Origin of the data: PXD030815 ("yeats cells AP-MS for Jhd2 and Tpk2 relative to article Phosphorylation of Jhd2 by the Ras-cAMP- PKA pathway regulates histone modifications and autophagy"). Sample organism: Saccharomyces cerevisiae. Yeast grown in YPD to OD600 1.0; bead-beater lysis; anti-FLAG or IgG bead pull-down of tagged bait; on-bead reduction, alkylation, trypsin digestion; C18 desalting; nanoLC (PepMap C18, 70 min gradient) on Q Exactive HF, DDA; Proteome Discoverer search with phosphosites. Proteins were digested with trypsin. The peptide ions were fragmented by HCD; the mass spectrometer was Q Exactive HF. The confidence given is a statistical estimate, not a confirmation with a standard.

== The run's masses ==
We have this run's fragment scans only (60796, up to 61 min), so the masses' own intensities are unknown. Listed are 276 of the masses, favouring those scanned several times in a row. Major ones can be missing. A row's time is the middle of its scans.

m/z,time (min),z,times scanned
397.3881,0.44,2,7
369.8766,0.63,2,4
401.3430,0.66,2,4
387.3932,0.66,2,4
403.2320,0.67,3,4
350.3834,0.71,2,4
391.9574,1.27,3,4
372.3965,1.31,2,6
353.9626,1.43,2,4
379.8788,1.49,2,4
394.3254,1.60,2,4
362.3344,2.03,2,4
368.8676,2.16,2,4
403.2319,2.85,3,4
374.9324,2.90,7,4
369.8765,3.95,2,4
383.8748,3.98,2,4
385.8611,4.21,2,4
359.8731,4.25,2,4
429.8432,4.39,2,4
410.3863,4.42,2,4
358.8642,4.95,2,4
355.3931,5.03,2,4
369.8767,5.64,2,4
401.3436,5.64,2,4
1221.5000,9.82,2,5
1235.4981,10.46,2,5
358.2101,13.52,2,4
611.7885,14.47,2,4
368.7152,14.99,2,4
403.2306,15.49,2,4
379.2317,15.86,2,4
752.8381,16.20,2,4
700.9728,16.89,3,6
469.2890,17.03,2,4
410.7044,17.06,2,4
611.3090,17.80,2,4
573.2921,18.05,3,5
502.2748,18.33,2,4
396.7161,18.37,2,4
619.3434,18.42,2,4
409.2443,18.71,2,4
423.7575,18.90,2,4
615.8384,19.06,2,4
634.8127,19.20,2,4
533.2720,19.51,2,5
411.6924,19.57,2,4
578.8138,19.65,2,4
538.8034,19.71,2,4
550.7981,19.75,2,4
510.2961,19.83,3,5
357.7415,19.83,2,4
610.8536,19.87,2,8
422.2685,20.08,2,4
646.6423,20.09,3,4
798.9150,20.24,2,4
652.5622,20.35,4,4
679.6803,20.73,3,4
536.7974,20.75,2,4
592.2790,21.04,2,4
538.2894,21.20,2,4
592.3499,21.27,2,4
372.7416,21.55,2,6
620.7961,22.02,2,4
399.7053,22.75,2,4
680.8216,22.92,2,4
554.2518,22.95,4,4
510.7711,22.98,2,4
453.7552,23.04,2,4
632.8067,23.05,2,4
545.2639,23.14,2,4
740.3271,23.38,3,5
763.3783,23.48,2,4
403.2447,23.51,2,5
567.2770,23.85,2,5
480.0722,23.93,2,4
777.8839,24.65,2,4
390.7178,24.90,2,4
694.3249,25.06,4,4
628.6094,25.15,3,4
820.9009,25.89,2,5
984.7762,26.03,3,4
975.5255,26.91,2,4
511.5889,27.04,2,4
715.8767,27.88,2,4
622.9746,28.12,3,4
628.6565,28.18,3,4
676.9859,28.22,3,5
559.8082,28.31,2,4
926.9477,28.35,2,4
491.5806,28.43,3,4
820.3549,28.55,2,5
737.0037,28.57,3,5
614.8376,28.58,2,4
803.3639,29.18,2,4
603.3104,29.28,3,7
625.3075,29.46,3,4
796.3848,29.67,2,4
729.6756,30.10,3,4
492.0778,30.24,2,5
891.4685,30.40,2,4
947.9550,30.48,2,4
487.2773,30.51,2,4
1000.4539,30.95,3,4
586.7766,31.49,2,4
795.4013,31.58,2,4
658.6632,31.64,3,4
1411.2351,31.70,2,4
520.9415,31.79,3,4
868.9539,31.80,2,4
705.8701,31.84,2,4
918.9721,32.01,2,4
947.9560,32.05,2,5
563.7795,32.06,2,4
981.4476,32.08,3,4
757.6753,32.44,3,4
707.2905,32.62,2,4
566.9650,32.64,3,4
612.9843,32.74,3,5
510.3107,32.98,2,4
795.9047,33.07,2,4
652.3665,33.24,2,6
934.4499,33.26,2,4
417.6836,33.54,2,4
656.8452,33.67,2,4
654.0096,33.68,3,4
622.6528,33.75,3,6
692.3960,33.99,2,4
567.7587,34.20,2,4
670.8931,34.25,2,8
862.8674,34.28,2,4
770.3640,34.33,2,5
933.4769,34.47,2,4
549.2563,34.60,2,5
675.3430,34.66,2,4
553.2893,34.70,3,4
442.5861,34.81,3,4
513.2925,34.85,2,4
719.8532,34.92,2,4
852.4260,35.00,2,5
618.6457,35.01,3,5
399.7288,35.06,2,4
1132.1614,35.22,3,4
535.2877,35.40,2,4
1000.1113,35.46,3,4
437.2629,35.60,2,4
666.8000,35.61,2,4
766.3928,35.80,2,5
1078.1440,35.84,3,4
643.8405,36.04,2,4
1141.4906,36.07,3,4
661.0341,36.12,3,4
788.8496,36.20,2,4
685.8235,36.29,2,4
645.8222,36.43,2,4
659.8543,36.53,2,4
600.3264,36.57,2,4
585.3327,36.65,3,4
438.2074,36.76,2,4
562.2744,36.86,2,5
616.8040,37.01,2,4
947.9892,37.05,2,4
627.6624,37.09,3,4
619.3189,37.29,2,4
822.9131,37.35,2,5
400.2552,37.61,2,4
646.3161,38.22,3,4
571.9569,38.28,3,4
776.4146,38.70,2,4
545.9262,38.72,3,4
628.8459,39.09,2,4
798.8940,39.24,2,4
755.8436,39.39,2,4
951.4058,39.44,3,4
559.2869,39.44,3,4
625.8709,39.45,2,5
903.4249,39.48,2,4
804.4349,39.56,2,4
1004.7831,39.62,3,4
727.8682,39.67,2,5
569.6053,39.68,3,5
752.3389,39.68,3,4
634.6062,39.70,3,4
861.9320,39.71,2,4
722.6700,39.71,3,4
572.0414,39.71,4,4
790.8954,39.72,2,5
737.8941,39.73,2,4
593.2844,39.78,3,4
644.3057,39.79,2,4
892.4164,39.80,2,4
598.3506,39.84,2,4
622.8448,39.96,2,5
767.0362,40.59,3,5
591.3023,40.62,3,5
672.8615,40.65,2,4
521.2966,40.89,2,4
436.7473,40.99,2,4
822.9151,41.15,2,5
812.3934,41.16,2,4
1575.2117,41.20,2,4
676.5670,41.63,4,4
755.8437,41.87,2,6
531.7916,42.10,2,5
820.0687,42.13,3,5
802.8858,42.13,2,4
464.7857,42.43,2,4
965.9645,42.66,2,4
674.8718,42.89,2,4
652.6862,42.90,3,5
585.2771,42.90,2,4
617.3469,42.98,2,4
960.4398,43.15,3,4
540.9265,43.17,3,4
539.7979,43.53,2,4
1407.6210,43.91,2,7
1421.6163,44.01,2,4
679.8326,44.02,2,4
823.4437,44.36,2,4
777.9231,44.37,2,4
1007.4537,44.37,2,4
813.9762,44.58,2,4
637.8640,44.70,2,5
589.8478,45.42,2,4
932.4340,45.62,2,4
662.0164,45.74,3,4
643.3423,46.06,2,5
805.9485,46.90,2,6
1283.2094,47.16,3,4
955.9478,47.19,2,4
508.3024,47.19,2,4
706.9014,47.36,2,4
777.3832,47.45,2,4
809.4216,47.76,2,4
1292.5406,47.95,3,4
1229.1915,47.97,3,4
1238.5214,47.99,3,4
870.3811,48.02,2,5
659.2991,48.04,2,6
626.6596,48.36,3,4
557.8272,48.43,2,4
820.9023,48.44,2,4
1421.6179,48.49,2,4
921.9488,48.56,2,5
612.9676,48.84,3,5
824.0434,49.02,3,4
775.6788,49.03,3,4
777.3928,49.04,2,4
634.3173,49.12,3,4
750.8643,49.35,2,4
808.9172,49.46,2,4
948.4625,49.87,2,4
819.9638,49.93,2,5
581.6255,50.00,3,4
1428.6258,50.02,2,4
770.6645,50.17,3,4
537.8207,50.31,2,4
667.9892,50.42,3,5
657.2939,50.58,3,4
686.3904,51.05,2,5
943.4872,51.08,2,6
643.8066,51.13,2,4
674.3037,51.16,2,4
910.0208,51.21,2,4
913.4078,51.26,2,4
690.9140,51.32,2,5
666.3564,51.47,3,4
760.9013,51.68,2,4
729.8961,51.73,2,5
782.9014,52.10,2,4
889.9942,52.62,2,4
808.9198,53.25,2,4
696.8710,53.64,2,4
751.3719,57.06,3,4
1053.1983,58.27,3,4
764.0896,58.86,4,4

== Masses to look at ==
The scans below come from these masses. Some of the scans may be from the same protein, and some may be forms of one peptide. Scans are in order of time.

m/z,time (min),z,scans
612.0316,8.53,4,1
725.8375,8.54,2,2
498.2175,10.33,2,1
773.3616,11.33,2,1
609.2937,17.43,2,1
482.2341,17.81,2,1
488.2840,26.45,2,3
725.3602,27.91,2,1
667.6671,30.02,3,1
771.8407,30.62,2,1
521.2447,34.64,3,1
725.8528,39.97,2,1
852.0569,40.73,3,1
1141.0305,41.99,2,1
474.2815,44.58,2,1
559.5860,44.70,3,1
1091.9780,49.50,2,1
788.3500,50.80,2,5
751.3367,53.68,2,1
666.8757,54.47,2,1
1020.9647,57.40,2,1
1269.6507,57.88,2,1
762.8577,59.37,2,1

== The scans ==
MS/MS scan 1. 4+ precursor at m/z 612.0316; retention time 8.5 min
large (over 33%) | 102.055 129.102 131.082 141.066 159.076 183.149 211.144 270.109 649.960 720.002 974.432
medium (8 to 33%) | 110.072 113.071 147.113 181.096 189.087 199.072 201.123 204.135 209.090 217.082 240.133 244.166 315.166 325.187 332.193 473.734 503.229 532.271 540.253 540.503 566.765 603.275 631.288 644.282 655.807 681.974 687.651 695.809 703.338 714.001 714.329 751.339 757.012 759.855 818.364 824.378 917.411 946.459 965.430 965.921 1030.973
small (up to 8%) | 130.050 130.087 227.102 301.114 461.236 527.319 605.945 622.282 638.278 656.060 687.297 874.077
Marked peaks: 147.113 -> y1 +K | 204.135 -> y2 +G | 332.193 -> y3 +Q | 461.236 -> y4 +E | 532.271 -> y5 +A | 703.338 -> y7 +GN | 818.364 -> y8 +D | 946.459 -> y9 +K | 473.734 -> y9^2+ | 566.765 -> y11^2+ +GE | 631.288 -> y12^2+ +E | 695.809 -> y13^2+ +E | 759.855 -> y14^2+ +K | 824.378 -> y15^2+ +E | 917.411 -> y17^2+ +GE | 974.432 -> y18^2+ +N | 649.960 -> y18^3+ | 1030.973 -> y19^2+ +I | 687.651 -> y19^3+ | 720.002 -> y20^3+ +P | 540.253 -> y20^4+ | 159.076 -> b2 +AS | 129.102 -> y1-18 | 130.087 -> y1-17 | 315.166 -> y3-17 | 622.282 -> y12-18^2+ | 687.297 -> y13-17^2+ | 751.339 -> y14-17^2+ | 965.430 -> y18-18^2+ | 965.921 -> y18-17^2+ | 141.066 -> b2-18 | 270.109 -> b3-18 | 131.082 -> a2 | 183.149 -> int PI-28 | 189.087 -> int SE-28 | 199.072 -> int SE-18 | 209.090 -> int EP-18 | 211.144 -> int PI | 217.082 -> int SE | 227.102 -> int EP | 301.114 -> int NGE | 325.187 -> int PIN | 102.055 -> imm(E) | 540.503 -> y20^4+ isotope
Match: ASEPINGEEKEEGEKDGNAEQGK - almost certain, 99%

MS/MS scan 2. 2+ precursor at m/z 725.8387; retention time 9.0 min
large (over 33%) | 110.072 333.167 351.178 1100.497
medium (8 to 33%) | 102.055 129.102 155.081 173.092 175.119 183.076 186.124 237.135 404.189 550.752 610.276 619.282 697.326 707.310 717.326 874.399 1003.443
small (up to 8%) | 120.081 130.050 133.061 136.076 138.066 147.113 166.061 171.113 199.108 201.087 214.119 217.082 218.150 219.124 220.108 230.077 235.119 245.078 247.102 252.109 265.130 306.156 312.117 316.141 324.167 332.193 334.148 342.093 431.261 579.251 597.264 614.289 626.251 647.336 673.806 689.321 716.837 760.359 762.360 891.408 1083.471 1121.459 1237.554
Marked peaks: 175.119 -> y1 +R | 404.189 -> y3 +ND | 689.321 -> y6 +GLD | 760.359 -> y7 +A | 874.399 -> y8 +N | 1003.443 -> y9 +E | 1100.497 -> y10 +P | 550.752 -> y10^2+ | 1237.554 -> y11 +H | 619.282 -> y11^2+ | 214.119 -> b2 +NV | 351.178 -> b3 +H | 762.360 -> b7 | 614.289 -> y5-18 | 1083.471 -> y10-17 | 610.276 -> y11-18^2+ | 333.167 -> b3-18 | 334.148 -> b3-17 | 186.124 -> a2 | 716.837 -> parent-18^2+ | 717.326 -> parent-17^2+ | 171.113 -> int GL | 230.077 -> int DN | 235.119 -> int HP | 237.135 -> int VH | 102.055 -> imm(E) | 110.072 -> imm(H)
Match: NVHPENAGLDNDR - almost certain, 99%
Another precursor seems to contribute: EAENDEDSEVNAK [z=2] - 147.113 -> y1 | 201.087 -> b2 | 218.150 -> y2 | 332.193 -> y3 | 431.261 -> y4 | 647.336 -> y6 | 891.408 -> y8

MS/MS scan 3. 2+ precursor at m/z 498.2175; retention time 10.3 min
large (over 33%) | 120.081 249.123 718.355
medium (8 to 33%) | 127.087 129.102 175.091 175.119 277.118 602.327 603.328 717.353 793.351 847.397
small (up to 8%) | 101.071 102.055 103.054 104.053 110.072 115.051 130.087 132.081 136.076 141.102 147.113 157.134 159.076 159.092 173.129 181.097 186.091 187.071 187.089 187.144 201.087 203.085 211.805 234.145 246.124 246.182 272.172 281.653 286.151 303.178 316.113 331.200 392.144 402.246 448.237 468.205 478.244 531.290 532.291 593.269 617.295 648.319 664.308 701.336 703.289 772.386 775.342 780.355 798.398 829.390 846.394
Marked peaks: 175.119 -> y1 +R | 478.244 -> y4 +TAM | 593.269 -> y5 +D | 664.308 -> y6 +A | 793.351 -> y7 +E | 203.085 -> b2 +AM | 775.342 -> y7-18 | 175.091 -> a2 | 102.055 -> imm(E) | 104.053 -> imm(M)
Match: AMEADTAMR - highly likely, 85%

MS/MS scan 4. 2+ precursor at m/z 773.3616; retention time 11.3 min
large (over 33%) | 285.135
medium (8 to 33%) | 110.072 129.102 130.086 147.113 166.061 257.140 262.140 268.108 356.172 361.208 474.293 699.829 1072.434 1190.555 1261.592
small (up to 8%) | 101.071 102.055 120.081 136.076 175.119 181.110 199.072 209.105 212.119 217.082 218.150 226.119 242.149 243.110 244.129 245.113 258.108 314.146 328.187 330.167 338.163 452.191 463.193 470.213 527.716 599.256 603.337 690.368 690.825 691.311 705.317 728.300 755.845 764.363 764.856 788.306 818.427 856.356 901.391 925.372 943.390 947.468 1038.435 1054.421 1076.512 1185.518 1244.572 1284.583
Marked peaks: 147.113 -> y1 +K | 262.140 -> y2 +D | 361.208 -> y3 +V | 474.293 -> y4 +L | 603.337 -> y5 +E | 690.368 -> y6 +S | 818.427 -> y7 +Q | 947.468 -> y8 +E | 1076.512 -> y9 +E | 1190.555 -> y10 +N | 1261.592 -> y11 +A | 699.829 -> y12^2+ +H | 285.135 -> b2 +FH | 356.172 -> b3 +A | 470.213 -> b4 +N | 599.256 -> b5 +E | 728.300 -> b6 +E | 856.356 -> b7 +Q | 943.390 -> b8 +S | 1072.434 -> b9 +E | 1185.518 -> b10 +L | 1284.583 -> b11 +V | 129.102 -> y1-18 | 130.086 -> y1-17 | 244.129 -> y2-18 | 245.113 -> y2-17 | 1244.572 -> y11-17 | 690.825 -> y12-18^2+ | 338.163 -> b3-18 | 925.372 -> b8-18 | 463.193 -> b8-18^2+ | 1054.421 -> b9-18 | 527.716 -> b9-18^2+ | 691.311 -> b12-18^2+ | 257.140 -> a2 | 764.363 -> parent-18^2+ | 764.856 -> parent-17^2+ | 181.110 -> int HA-28 | 199.072 -> int SE-18 | 209.105 -> int HA | 217.082 -> int SE | 258.108 -> int EQ | 328.187 -> int LVD | 330.167 -> int SEL | 452.191 -> int HANE | 101.071 -> imm(Q) | 102.055 -> imm(E) | 110.072 -> imm(H) | 120.081 -> imm(F)
Match: FHANEEQSELVDK - almost certain, 99%

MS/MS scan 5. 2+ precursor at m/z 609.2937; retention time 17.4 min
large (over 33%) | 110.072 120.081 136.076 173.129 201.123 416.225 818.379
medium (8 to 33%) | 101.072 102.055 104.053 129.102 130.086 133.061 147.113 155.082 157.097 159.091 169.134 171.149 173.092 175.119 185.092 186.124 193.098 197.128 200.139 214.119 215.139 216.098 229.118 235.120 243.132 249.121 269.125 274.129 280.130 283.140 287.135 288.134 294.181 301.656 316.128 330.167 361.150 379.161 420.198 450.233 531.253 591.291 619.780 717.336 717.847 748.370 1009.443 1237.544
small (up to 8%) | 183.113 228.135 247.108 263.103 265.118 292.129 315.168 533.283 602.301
Marked peaks: 175.119 -> y1 +R | 416.225 -> y4 +PSG | 531.253 -> y5 +D | 717.336 -> y6 +W | 818.379 -> y7 +T | 173.092 -> b2 +AT | 287.135 -> b3 +N | 155.082 -> b2-18 | 269.125 -> b3-18 | 159.091 -> imm(W)
Match: ATNITWDPSGR - highly likely, 90%

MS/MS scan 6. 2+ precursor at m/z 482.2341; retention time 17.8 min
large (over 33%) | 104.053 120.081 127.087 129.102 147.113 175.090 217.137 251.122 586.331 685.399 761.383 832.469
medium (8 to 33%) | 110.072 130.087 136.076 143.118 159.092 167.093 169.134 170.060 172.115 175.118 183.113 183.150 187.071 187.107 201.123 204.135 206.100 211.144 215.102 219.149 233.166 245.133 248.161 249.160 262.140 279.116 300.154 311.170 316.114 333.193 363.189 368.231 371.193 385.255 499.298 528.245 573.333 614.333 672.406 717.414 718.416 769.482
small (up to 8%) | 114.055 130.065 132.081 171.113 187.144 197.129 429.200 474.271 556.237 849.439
Marked peaks: 147.113 -> y1 +K | 333.193 -> y2 +W | 761.383 -> y6 | 129.102 -> y1-18 | 130.087 -> y1-17 | 175.090 -> a2 | 104.053 -> imm(M) | 159.092 -> imm(W)
Match: AMGEEIWK - highly likely, 90%

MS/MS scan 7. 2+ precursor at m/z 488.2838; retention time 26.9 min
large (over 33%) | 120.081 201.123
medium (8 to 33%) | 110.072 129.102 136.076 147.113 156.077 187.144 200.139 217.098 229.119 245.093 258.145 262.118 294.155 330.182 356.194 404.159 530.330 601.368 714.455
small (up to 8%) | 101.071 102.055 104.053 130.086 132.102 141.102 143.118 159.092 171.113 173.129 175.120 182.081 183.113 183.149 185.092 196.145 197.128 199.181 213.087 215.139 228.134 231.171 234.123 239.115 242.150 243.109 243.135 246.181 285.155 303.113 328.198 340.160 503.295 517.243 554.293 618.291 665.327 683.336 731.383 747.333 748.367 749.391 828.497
Marked peaks: 147.113 -> y1 +K | 246.181 -> y2 +V | 530.330 -> y5 +GNL | 601.368 -> y6 +A | 714.455 -> y7 +I | 828.497 -> y8 +N | 262.118 -> b2 +FN | 129.102 -> y1-18 | 130.086 -> y1-17 | 245.093 -> b2-17 | 234.123 -> a2 | 242.150 -> int IAG | 243.109 -> int AGN | 285.155 -> int GNL | 356.194 -> int NIAG | 120.081 -> imm(F)
Match: FNIAGNLVK - almost certain, 99%

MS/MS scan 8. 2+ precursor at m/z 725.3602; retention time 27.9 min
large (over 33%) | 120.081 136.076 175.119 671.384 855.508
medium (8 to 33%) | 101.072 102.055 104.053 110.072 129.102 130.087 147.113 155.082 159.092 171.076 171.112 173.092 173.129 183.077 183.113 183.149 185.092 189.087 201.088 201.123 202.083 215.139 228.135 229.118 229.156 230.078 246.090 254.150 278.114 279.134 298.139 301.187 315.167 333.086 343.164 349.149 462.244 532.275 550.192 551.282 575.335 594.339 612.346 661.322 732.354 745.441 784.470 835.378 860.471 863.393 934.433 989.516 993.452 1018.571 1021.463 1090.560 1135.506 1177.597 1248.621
Marked peaks: 175.119 -> y1 +R | 671.384 -> y6 | 784.470 -> y7 +I | 855.508 -> y8 +A | 1018.571 -> y9 +Y | 349.149 -> int NYA | 104.053 -> imm(M) | 136.076 -> imm(Y)
Match: ADMNYAIPANTIR - highly likely, 90%

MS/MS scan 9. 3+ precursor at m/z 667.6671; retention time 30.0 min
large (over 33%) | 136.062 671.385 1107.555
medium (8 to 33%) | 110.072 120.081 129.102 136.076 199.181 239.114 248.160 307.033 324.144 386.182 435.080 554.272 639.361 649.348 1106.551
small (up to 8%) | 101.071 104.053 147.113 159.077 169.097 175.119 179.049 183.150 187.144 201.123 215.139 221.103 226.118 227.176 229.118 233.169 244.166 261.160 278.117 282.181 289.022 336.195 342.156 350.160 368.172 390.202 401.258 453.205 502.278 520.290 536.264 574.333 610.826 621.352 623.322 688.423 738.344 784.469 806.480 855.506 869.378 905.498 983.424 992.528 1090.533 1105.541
Against scan 8, this peptide measures about 551.27 Da heavier. Shared peaks include scan 8's y1, y6, y7 and y8.
Marked peaks: 175.119 -> y1 +R | 574.333 -> y5 | 671.385 -> y6 +P | 336.195 -> y6^2+ | 784.469 -> y7 +I | 855.506 -> y8 +A | 453.205 -> b4 | 623.322 -> b6 +VA | 738.344 -> b7 +D | 869.378 -> b8 +M | 983.424 -> b9 +N | 169.097 -> b2-18 | 282.181 -> int AIP | 104.053 -> imm(M) | 110.072 -> imm(H) | 136.076 -> imm(Y)
Match: SVHEVADMNYAIPANTIR - almost certain, 99%

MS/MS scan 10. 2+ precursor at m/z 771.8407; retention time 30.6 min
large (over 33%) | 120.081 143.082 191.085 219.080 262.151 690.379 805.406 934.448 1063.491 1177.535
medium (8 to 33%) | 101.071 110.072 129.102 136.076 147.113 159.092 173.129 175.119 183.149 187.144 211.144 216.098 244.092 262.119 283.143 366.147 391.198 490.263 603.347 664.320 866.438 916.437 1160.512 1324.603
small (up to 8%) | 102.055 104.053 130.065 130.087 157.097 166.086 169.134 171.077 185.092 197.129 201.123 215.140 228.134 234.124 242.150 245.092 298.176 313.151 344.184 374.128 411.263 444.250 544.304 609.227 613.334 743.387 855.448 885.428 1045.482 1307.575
Marked peaks: 175.119 -> y1 +R | 262.151 -> y2 +S | 391.198 -> y3 +E | 490.263 -> y4 +V | 603.347 -> y5 +L | 690.379 -> y6 +S | 805.406 -> y7 +D | 934.448 -> y8 +E | 1063.491 -> y9 +E | 1177.535 -> y10 +N | 1324.603 -> y11 +F | 219.080 -> b2 +SM | 366.147 -> b3 +F | 916.437 -> y8-18 | 1045.482 -> y9-18 | 1160.512 -> y10-17 | 1307.575 -> y11-17 | 191.085 -> a2 | 173.129 -> int SL-28 | 201.123 -> int SL | 216.098 -> int NE-28 | 234.124 -> int FN-28 | 244.092 -> int NE | 262.119 -> int FN | 102.055 -> imm(E) | 104.053 -> imm(M) | 120.081 -> imm(F)
Match: SMFNEEDSLVESR - almost certain, 99%

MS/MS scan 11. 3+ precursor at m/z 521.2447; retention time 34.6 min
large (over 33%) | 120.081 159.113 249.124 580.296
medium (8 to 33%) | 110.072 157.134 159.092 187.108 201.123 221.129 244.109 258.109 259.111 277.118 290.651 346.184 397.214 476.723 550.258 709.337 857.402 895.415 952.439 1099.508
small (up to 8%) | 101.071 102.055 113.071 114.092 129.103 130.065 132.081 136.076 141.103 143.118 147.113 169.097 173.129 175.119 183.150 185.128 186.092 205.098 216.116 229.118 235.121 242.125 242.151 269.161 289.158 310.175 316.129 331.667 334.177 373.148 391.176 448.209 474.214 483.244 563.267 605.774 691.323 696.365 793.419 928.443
Marked peaks: 175.119 -> y1 +R | 346.184 -> y3 +GN | 483.244 -> y4 +H | 242.125 -> y4^2+ | 580.296 -> y5 +P | 290.651 -> y5^2+ | 709.337 -> y6 +E | 895.415 -> y7 +W | 448.209 -> y7^2+ | 952.439 -> y8 +G | 476.723 -> y8^2+ | 1099.508 -> y9 +F | 550.258 -> y9^2+ | 187.108 -> b2 +SV | 334.177 -> b3 +F | 563.267 -> y5-17 | 691.323 -> y6-18 | 605.774 -> y10-18^2+ | 169.097 -> b2-18 | 159.113 -> a2 | 205.098 -> int FG | 235.121 -> int PH | 244.109 -> int GW | 249.124 -> int FE-28 | 277.118 -> int FE | 316.129 -> int WE | 373.148 -> int GWE | 391.176 -> int FGW | 102.055 -> imm(E) | 110.072 -> imm(H) | 120.081 -> imm(F) | 159.092 -> imm(W)
Match: SVFEFGWEPHGNR - almost certain, 99%

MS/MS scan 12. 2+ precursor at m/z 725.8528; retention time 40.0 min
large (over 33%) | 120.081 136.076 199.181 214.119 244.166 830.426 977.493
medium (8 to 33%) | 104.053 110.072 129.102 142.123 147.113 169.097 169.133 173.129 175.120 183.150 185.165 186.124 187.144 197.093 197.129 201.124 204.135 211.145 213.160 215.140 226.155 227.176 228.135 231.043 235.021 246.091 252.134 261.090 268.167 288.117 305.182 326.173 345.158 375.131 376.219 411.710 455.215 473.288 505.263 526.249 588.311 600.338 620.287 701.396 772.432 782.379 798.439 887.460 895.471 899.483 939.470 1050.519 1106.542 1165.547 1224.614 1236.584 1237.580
Marked peaks: 147.113 -> y1 +K | 204.135 -> y2 +G | 305.182 -> y3 +T | 376.219 -> y4 +A | 505.263 -> y5 +E | 620.287 -> y6 +D | 830.426 -> y8 +PI | 977.493 -> y9 +F | 1106.542 -> y10 +E | 1237.580 -> y11 +M | 214.119 -> b2 +VN | 345.158 -> b3 +M | 129.102 -> y1-18 | 197.093 -> b2-17 | 186.124 -> a2 | 326.173 -> int PID | 375.131 -> int NME | 455.215 -> int PIDE | 526.249 -> int PIDEA | 104.053 -> imm(M) | 120.081 -> imm(F)
Match: VNMEFPIDEATGK - highly likely, 90%

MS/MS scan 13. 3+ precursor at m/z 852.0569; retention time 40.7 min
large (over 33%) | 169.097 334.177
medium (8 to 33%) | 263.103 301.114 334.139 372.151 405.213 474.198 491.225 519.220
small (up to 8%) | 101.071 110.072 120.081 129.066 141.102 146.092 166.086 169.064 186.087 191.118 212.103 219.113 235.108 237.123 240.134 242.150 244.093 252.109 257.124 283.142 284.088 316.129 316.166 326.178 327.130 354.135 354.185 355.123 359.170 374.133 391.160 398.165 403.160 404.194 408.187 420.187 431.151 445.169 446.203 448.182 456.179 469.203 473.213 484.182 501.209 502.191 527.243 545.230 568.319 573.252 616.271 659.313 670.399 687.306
Marked peaks: no assignments
Match: not identified

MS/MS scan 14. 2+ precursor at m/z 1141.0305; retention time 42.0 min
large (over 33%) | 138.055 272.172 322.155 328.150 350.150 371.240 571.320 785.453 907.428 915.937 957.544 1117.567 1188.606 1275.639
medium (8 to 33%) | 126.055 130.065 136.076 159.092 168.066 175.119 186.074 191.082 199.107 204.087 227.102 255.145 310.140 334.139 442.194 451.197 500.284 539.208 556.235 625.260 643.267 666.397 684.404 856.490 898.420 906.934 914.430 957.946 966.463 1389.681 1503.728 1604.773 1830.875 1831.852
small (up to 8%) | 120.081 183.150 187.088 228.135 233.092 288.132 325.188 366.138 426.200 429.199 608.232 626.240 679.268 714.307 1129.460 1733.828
Marked peaks: 175.119 -> y1 +R | 272.172 -> y2 +P | 371.240 -> y3 +V | 500.284 -> y4 +E | 571.320 -> y5 +A | 684.404 -> y6 +I | 785.453 -> y7 +T | 856.490 -> y8 +A | 957.544 -> y9 +T | 1117.567 -> y10 +C[Carbamidomethyl] | 1188.606 -> y11 +A | 1275.639 -> y12 +S | 1389.681 -> y13 +N | 1503.728 -> y14 +N | 1604.773 -> y15 +T | 1733.828 -> y16 +E | 1830.875 -> y17 +P | 915.937 -> y17^2+ | 966.463 -> y18^2+ +T | 350.150 -> b2 +YW | 451.197 -> b3 +T | 255.145 -> y2-17 | 666.397 -> y6-18 | 906.934 -> y17-18^2+ | 907.428 -> y17-17^2+ | 957.946 -> y18-17^2+ | 322.155 -> a2 | 199.107 -> int TP | 227.102 -> int PE | 288.132 -> int WT | 310.140 -> int TPE-18 | 328.150 -> int TPE | 429.199 -> int TPET | 442.194 -> int PETN | 556.235 -> int PETNN | 643.267 -> int PETNNS | 136.076 -> imm(Y) | 159.092 -> imm(W)
Match: YWTPETNNSAC[Carbamidomethyl]TATIAEVPR - almost certain, 99%

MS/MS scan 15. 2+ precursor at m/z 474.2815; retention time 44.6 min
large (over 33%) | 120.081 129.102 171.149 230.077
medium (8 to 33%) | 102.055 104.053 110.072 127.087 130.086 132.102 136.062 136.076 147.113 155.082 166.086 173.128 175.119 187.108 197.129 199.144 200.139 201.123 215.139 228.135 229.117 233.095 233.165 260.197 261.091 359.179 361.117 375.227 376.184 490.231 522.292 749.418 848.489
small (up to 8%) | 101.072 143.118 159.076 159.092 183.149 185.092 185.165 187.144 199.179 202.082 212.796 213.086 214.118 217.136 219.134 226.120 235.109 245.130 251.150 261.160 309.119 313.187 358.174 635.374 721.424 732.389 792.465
Marked peaks: 147.113 -> y1 +K | 260.197 -> y2 +L | 375.227 -> y3 +D | 522.292 -> y4 +F | 635.374 -> y5 +L | 749.418 -> y6 +N | 848.489 -> y7 +V | 199.144 -> b2 +VV | 313.187 -> b3 +N | 129.102 -> y1-18 | 130.086 -> y1-17 | 732.389 -> y6-17 | 171.149 -> a2 | 376.184 -> int LFD | 490.231 -> int NLFD | 120.081 -> imm(F)
Match: VVNLFDLK - almost certain, 99%

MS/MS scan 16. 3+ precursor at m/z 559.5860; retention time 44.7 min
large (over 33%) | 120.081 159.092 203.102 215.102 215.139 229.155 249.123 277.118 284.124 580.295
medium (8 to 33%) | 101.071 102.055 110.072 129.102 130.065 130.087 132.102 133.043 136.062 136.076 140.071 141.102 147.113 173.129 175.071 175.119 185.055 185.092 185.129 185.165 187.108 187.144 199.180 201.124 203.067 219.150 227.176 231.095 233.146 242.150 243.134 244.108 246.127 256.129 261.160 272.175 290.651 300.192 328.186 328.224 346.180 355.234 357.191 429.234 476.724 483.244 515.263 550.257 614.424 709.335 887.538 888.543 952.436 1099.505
Against scan 11, the neutral mass is about 115.02 Da heavier. The peaks in common include scan 11's y4, y5, y5^2+, y6, y8, y8^2+, y9 and y9^2+.
Marked peaks: 175.119 -> y1 +R | 346.180 -> y3 +GN | 483.244 -> y4 +H | 580.295 -> y5 +P | 290.651 -> y5^2+ | 709.335 -> y6 +E | 952.436 -> y8 +GW | 476.724 -> y8^2+ | 1099.505 -> y9 +F | 550.257 -> y9^2+ | 203.067 -> b2 +DS | 185.055 -> b2-18 | 284.124 -> b3-18 | 175.071 -> a2 | 102.055 -> imm(E) | 110.072 -> imm(H) | 120.081 -> imm(F) | 159.092 -> imm(W)
Match: DSVFEFGWEPHGNR - almost certain, 99%

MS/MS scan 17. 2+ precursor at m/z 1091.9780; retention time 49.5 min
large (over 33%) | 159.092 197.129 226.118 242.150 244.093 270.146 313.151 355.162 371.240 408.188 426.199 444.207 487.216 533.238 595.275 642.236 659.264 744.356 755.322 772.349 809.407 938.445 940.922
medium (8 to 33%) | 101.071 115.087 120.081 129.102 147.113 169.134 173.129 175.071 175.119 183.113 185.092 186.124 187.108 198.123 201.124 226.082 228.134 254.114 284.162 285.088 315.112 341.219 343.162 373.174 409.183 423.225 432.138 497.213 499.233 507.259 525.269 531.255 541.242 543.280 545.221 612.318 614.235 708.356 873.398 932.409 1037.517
Marked peaks: 147.113 -> y1 +K | 423.225 -> y3 +FE | 595.275 -> y5 +GD | 708.356 -> y6 +L | 809.407 -> y7 +T | 938.445 -> y8 +E | 1037.517 -> y9 +V | 940.922 -> y16^2+ | 129.102 -> y1-18 | 932.409 -> y16-17^2+ | 101.071 -> imm(Q) | 120.081 -> imm(F) | 159.092 -> imm(W)
Match: WDPQSNC[Carbamidomethyl]QEVETLGDFEK as its M+1 isotope - highly likely, 90%

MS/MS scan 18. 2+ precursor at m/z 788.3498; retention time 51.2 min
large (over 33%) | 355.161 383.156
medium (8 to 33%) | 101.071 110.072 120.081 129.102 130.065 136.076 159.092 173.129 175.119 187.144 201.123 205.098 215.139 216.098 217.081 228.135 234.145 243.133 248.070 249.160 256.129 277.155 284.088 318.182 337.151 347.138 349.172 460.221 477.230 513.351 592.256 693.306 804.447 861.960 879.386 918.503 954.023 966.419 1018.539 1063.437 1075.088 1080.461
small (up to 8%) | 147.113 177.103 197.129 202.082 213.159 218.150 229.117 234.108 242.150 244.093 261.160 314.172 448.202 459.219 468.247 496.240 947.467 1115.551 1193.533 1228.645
Marked peaks: 147.113 -> y1 +K | 218.150 -> y2 +A | 448.202 -> y4 +N[Deamidated]D | 205.098 -> b2 +GF | 318.182 -> b3 +L | 129.102 -> y1-18 | 201.123 -> y2-17 | 177.103 -> a2 | 120.081 -> imm(F)
Match: GFLFVEC[Carbamidomethyl]GSMN[Deamidated]DAK - less likely, 25%; alternatively GFLFVEC[Carbamidomethyl]GSMNDAK as its M+1 isotope - less likely, 15%

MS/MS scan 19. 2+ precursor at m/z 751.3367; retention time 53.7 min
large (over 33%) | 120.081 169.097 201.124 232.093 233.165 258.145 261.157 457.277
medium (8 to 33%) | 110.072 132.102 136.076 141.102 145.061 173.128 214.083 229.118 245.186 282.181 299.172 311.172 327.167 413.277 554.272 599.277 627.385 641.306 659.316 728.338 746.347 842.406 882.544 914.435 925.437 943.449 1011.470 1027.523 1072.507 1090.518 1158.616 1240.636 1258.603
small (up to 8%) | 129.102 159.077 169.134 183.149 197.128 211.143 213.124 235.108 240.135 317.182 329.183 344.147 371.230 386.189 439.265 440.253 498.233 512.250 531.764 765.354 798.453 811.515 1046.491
Marked peaks: no assignments
Match: unassigned

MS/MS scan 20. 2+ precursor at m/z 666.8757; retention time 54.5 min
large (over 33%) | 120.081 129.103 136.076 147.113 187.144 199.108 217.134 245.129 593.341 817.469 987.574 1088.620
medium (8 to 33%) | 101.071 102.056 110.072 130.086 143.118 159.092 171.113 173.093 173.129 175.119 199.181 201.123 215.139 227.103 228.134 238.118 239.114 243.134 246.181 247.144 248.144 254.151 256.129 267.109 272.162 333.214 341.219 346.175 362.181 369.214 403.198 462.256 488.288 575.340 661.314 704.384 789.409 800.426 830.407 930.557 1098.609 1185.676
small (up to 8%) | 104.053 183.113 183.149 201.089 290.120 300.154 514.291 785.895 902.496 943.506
Marked peaks: 147.113 -> y1 +K | 246.181 -> y2 +V | 333.214 -> y3 +S | 462.256 -> y4 +E | 575.340 -> y5 +L | 704.384 -> y6 +E | 817.469 -> y7 +L | 930.557 -> y8 +I | 987.574 -> y9 +G | 1088.620 -> y10 +T | 1185.676 -> y11 +P | 593.341 -> y11^2+ | 245.129 -> b2 +FP | 346.175 -> b3 +T | 403.198 -> b4 +G | 129.103 -> y1-18 | 130.086 -> y1-17 | 217.134 -> a2 | 143.118 -> int GI-28 | 171.113 -> int GI | 199.108 -> int PT | 215.139 -> int LE-28 | 238.118 -> int PTG-18 | 243.134 -> int LE | 254.151 -> int TGI-18 | 256.129 -> int PTG | 272.162 -> int TGI | 369.214 -> int PTGI | 102.056 -> imm(E) | 120.081 -> imm(F)
Match: FPTGILELESVK - almost certain, 99%

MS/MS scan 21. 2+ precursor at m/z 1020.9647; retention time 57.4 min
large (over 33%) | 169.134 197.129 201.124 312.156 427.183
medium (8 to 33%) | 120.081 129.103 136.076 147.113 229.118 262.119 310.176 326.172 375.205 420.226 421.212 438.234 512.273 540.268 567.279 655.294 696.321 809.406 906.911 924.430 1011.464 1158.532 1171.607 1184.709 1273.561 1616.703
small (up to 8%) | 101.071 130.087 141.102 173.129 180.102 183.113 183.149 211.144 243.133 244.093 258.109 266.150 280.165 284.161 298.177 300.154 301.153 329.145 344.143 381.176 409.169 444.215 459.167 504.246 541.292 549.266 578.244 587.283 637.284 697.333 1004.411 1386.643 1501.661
Marked peaks: 147.113 -> y1 +K | 310.176 -> y2 +Y | 438.234 -> y3 +Q | 567.279 -> y4 +E | 696.321 -> y5 +E | 809.406 -> y6 +L | 924.430 -> y7 +D | 1011.464 -> y8 +S | 1158.532 -> y9 +F | 1273.561 -> y10 +D | 637.284 -> y10^2+ | 1386.643 -> y11 +I | 1501.661 -> y12 +D | 1616.703 -> y13 +D | 906.911 -> y15^2+ +PV | 229.118 -> b2 +DI | 326.172 -> b3 +P | 540.268 -> b5 +VD | 655.294 -> b6 +D | 129.103 -> y1-18 | 130.087 -> y1-17 | 420.226 -> y3-18 | 421.212 -> y3-17 | 549.266 -> y4-18 | 201.124 -> a2 | 298.177 -> a3 | 512.273 -> a5 | 169.134 -> int PV-28 | 183.149 -> int IP-28 | 197.129 -> int PV | 211.144 -> int IP | 243.133 -> int LE | 258.109 -> int EQ | 312.156 -> int PVD | 344.143 -> int DDI | 427.183 -> int PVDD | 101.071 -> imm(Q) | 120.081 -> imm(F) | 136.076 -> imm(Y)
Match: DIPVDDIDFSDLEEQYK - almost certain, 99%

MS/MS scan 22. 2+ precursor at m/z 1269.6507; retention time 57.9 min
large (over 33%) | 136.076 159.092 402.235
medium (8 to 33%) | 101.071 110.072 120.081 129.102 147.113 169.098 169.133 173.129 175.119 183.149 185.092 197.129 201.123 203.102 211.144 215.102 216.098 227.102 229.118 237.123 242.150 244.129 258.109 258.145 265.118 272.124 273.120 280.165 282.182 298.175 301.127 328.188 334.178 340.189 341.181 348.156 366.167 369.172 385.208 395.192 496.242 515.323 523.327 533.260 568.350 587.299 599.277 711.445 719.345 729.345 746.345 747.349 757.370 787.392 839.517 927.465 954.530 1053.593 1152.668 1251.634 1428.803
Marked peaks: 147.113 -> y1 +K | 402.235 -> y4 +PSA | 515.323 -> y5 +I | 711.445 -> y7 +PV | 954.530 -> y10 +N[Deamidated]GA | 1053.593 -> y11 +V | 1152.668 -> y12 +V | 1428.803 -> y14 +YI | 201.123 -> b2 +VT | 129.102 -> y1-18 | 385.208 -> y4-17 | 173.129 -> a2 | 272.124 -> int VN[Deamidated]G | 280.165 -> int IPS-18 | 298.175 -> int IPS | 101.071 -> imm(Q) | 120.081 -> imm(F) | 136.076 -> imm(Y)
Match: VTEEFNFDQYIVVN[Deamidated]GAPVIPSAK - highly likely, 85%

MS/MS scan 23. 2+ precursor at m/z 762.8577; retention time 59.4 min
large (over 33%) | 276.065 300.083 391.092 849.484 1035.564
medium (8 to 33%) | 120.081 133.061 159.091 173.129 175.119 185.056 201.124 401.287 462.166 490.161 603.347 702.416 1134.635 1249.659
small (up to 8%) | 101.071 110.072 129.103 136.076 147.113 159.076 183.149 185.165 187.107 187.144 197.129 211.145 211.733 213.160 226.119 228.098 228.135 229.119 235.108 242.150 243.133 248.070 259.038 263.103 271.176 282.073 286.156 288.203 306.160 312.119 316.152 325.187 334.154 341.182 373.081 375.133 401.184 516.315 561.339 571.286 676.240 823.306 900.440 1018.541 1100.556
Marked peaks: 175.119 -> y1 +R | 288.203 -> y2 +L | 401.287 -> y3 +I | 516.315 -> y4 +D | 603.347 -> y5 +S | 702.416 -> y6 +V | 849.484 -> y7 +F | 1035.564 -> y8 +W | 1134.635 -> y9 +V | 1249.659 -> y10 +D | 276.065 -> b2 +DC[Carbamidomethyl] | 391.092 -> b3 +D | 490.161 -> b4 +V | 676.240 -> b5 +W | 823.306 -> b6 +F | 271.176 -> y2-17 | 1018.541 -> y8-17 | 373.081 -> b3-18 | 248.070 -> a2 | 462.166 -> a4 | 187.107 -> int VS | 201.124 -> int DI-28 | 229.119 -> int DI | 286.156 -> int VW | 306.160 -> int WF-28 | 316.152 -> int SDI | 334.154 -> int WF | 375.133 -> int C[Carbamidomethyl]DV | 401.184 -> int DVW | 120.081 -> imm(F) | 159.091 -> imm(W)
Match: DC[Carbamidomethyl]DVWFVSDILR - almost certain, 99%

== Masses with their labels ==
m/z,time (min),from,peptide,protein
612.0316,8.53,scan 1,ASEPINGEEKEEGEKDGNAEQGK,YCR016W
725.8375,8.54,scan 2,NVHPENAGLDNDR,NGL2
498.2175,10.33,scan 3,AMEADTAMR,PRT1
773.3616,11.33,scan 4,FHANEEQSELVDK,NGL2
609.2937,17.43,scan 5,ATNITWDPSGR,PRT1
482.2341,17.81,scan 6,AMGEEIWK,BET3
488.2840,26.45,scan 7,FNIAGNLVK,PRT1
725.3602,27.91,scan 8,ADMNYAIPANTIR,PRT1
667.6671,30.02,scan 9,SVHEVADMNYAIPANTIR,PRT1
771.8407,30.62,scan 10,SMFNEEDSLVESR,PRT1
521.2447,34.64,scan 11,SVFEFGWEPHGNR,PRT1
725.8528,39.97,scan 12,VNMEFPIDEATGK,PRT1
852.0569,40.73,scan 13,unlabelled,-
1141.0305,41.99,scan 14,YWTPETNNSAC[Carbamidomethyl]TATIAEVPR,PRT1
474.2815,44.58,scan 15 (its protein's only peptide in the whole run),VVNLFDLK,FMP40 (rests on one peptide)
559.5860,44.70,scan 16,DSVFEFGWEPHGNR,PRT1
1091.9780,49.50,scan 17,WDPQSNC[Carbamidomethyl]QEVETLGDFEK as its M+1 isotope,NGL2
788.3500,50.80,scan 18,GFLFVEC[Carbamidomethyl]GSMN[Deamidated]DAK (only a guess),"PRT1, if the peptide is right"
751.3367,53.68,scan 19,unlabelled,-
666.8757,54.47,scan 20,FPTGILELESVK,YCR016W
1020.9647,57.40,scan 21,DIPVDDIDFSDLEEQYK,PRT1
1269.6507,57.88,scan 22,VTEEFNFDQYIVVN[Deamidated]GAPVIPSAK,PRT1
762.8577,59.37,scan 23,DC[Carbamidomethyl]DVWFVSDILR,BET3

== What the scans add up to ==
- Scans 1 and 20: 2 peptides of Uncharacterized protein YCR016W (YCR016W, P25617). These scans cover residues 116-127 and 222-244 of its 290 residues.
- Scans 2, 4 and 17: 3 peptides of RNA exonuclease NGL2 (NGL2, Q03264). These scans cover residues 383-395, 417-429 and 454-471 of its 515 residues.
- Scans 3, 5, 7, 8, 9, 10, 11, 12, 14, 16, 21 and 22: 12 peptides of Eukaryotic translation initiation factor 3 subunit B (PRT1, P06103). These scans cover residues 52-91, 110-122, 216-228, 405-424, 487-500, 505-522, 610-620, 640-648 and 692-700 of its 763 residues. Scan 18 may belong here too.
- Scans 6 and 23: 2 peptides of Trafficking protein particle complex subunit BET3 (BET3, P36149). These scans cover residues 12-19 and 158-169 of its 193 residues.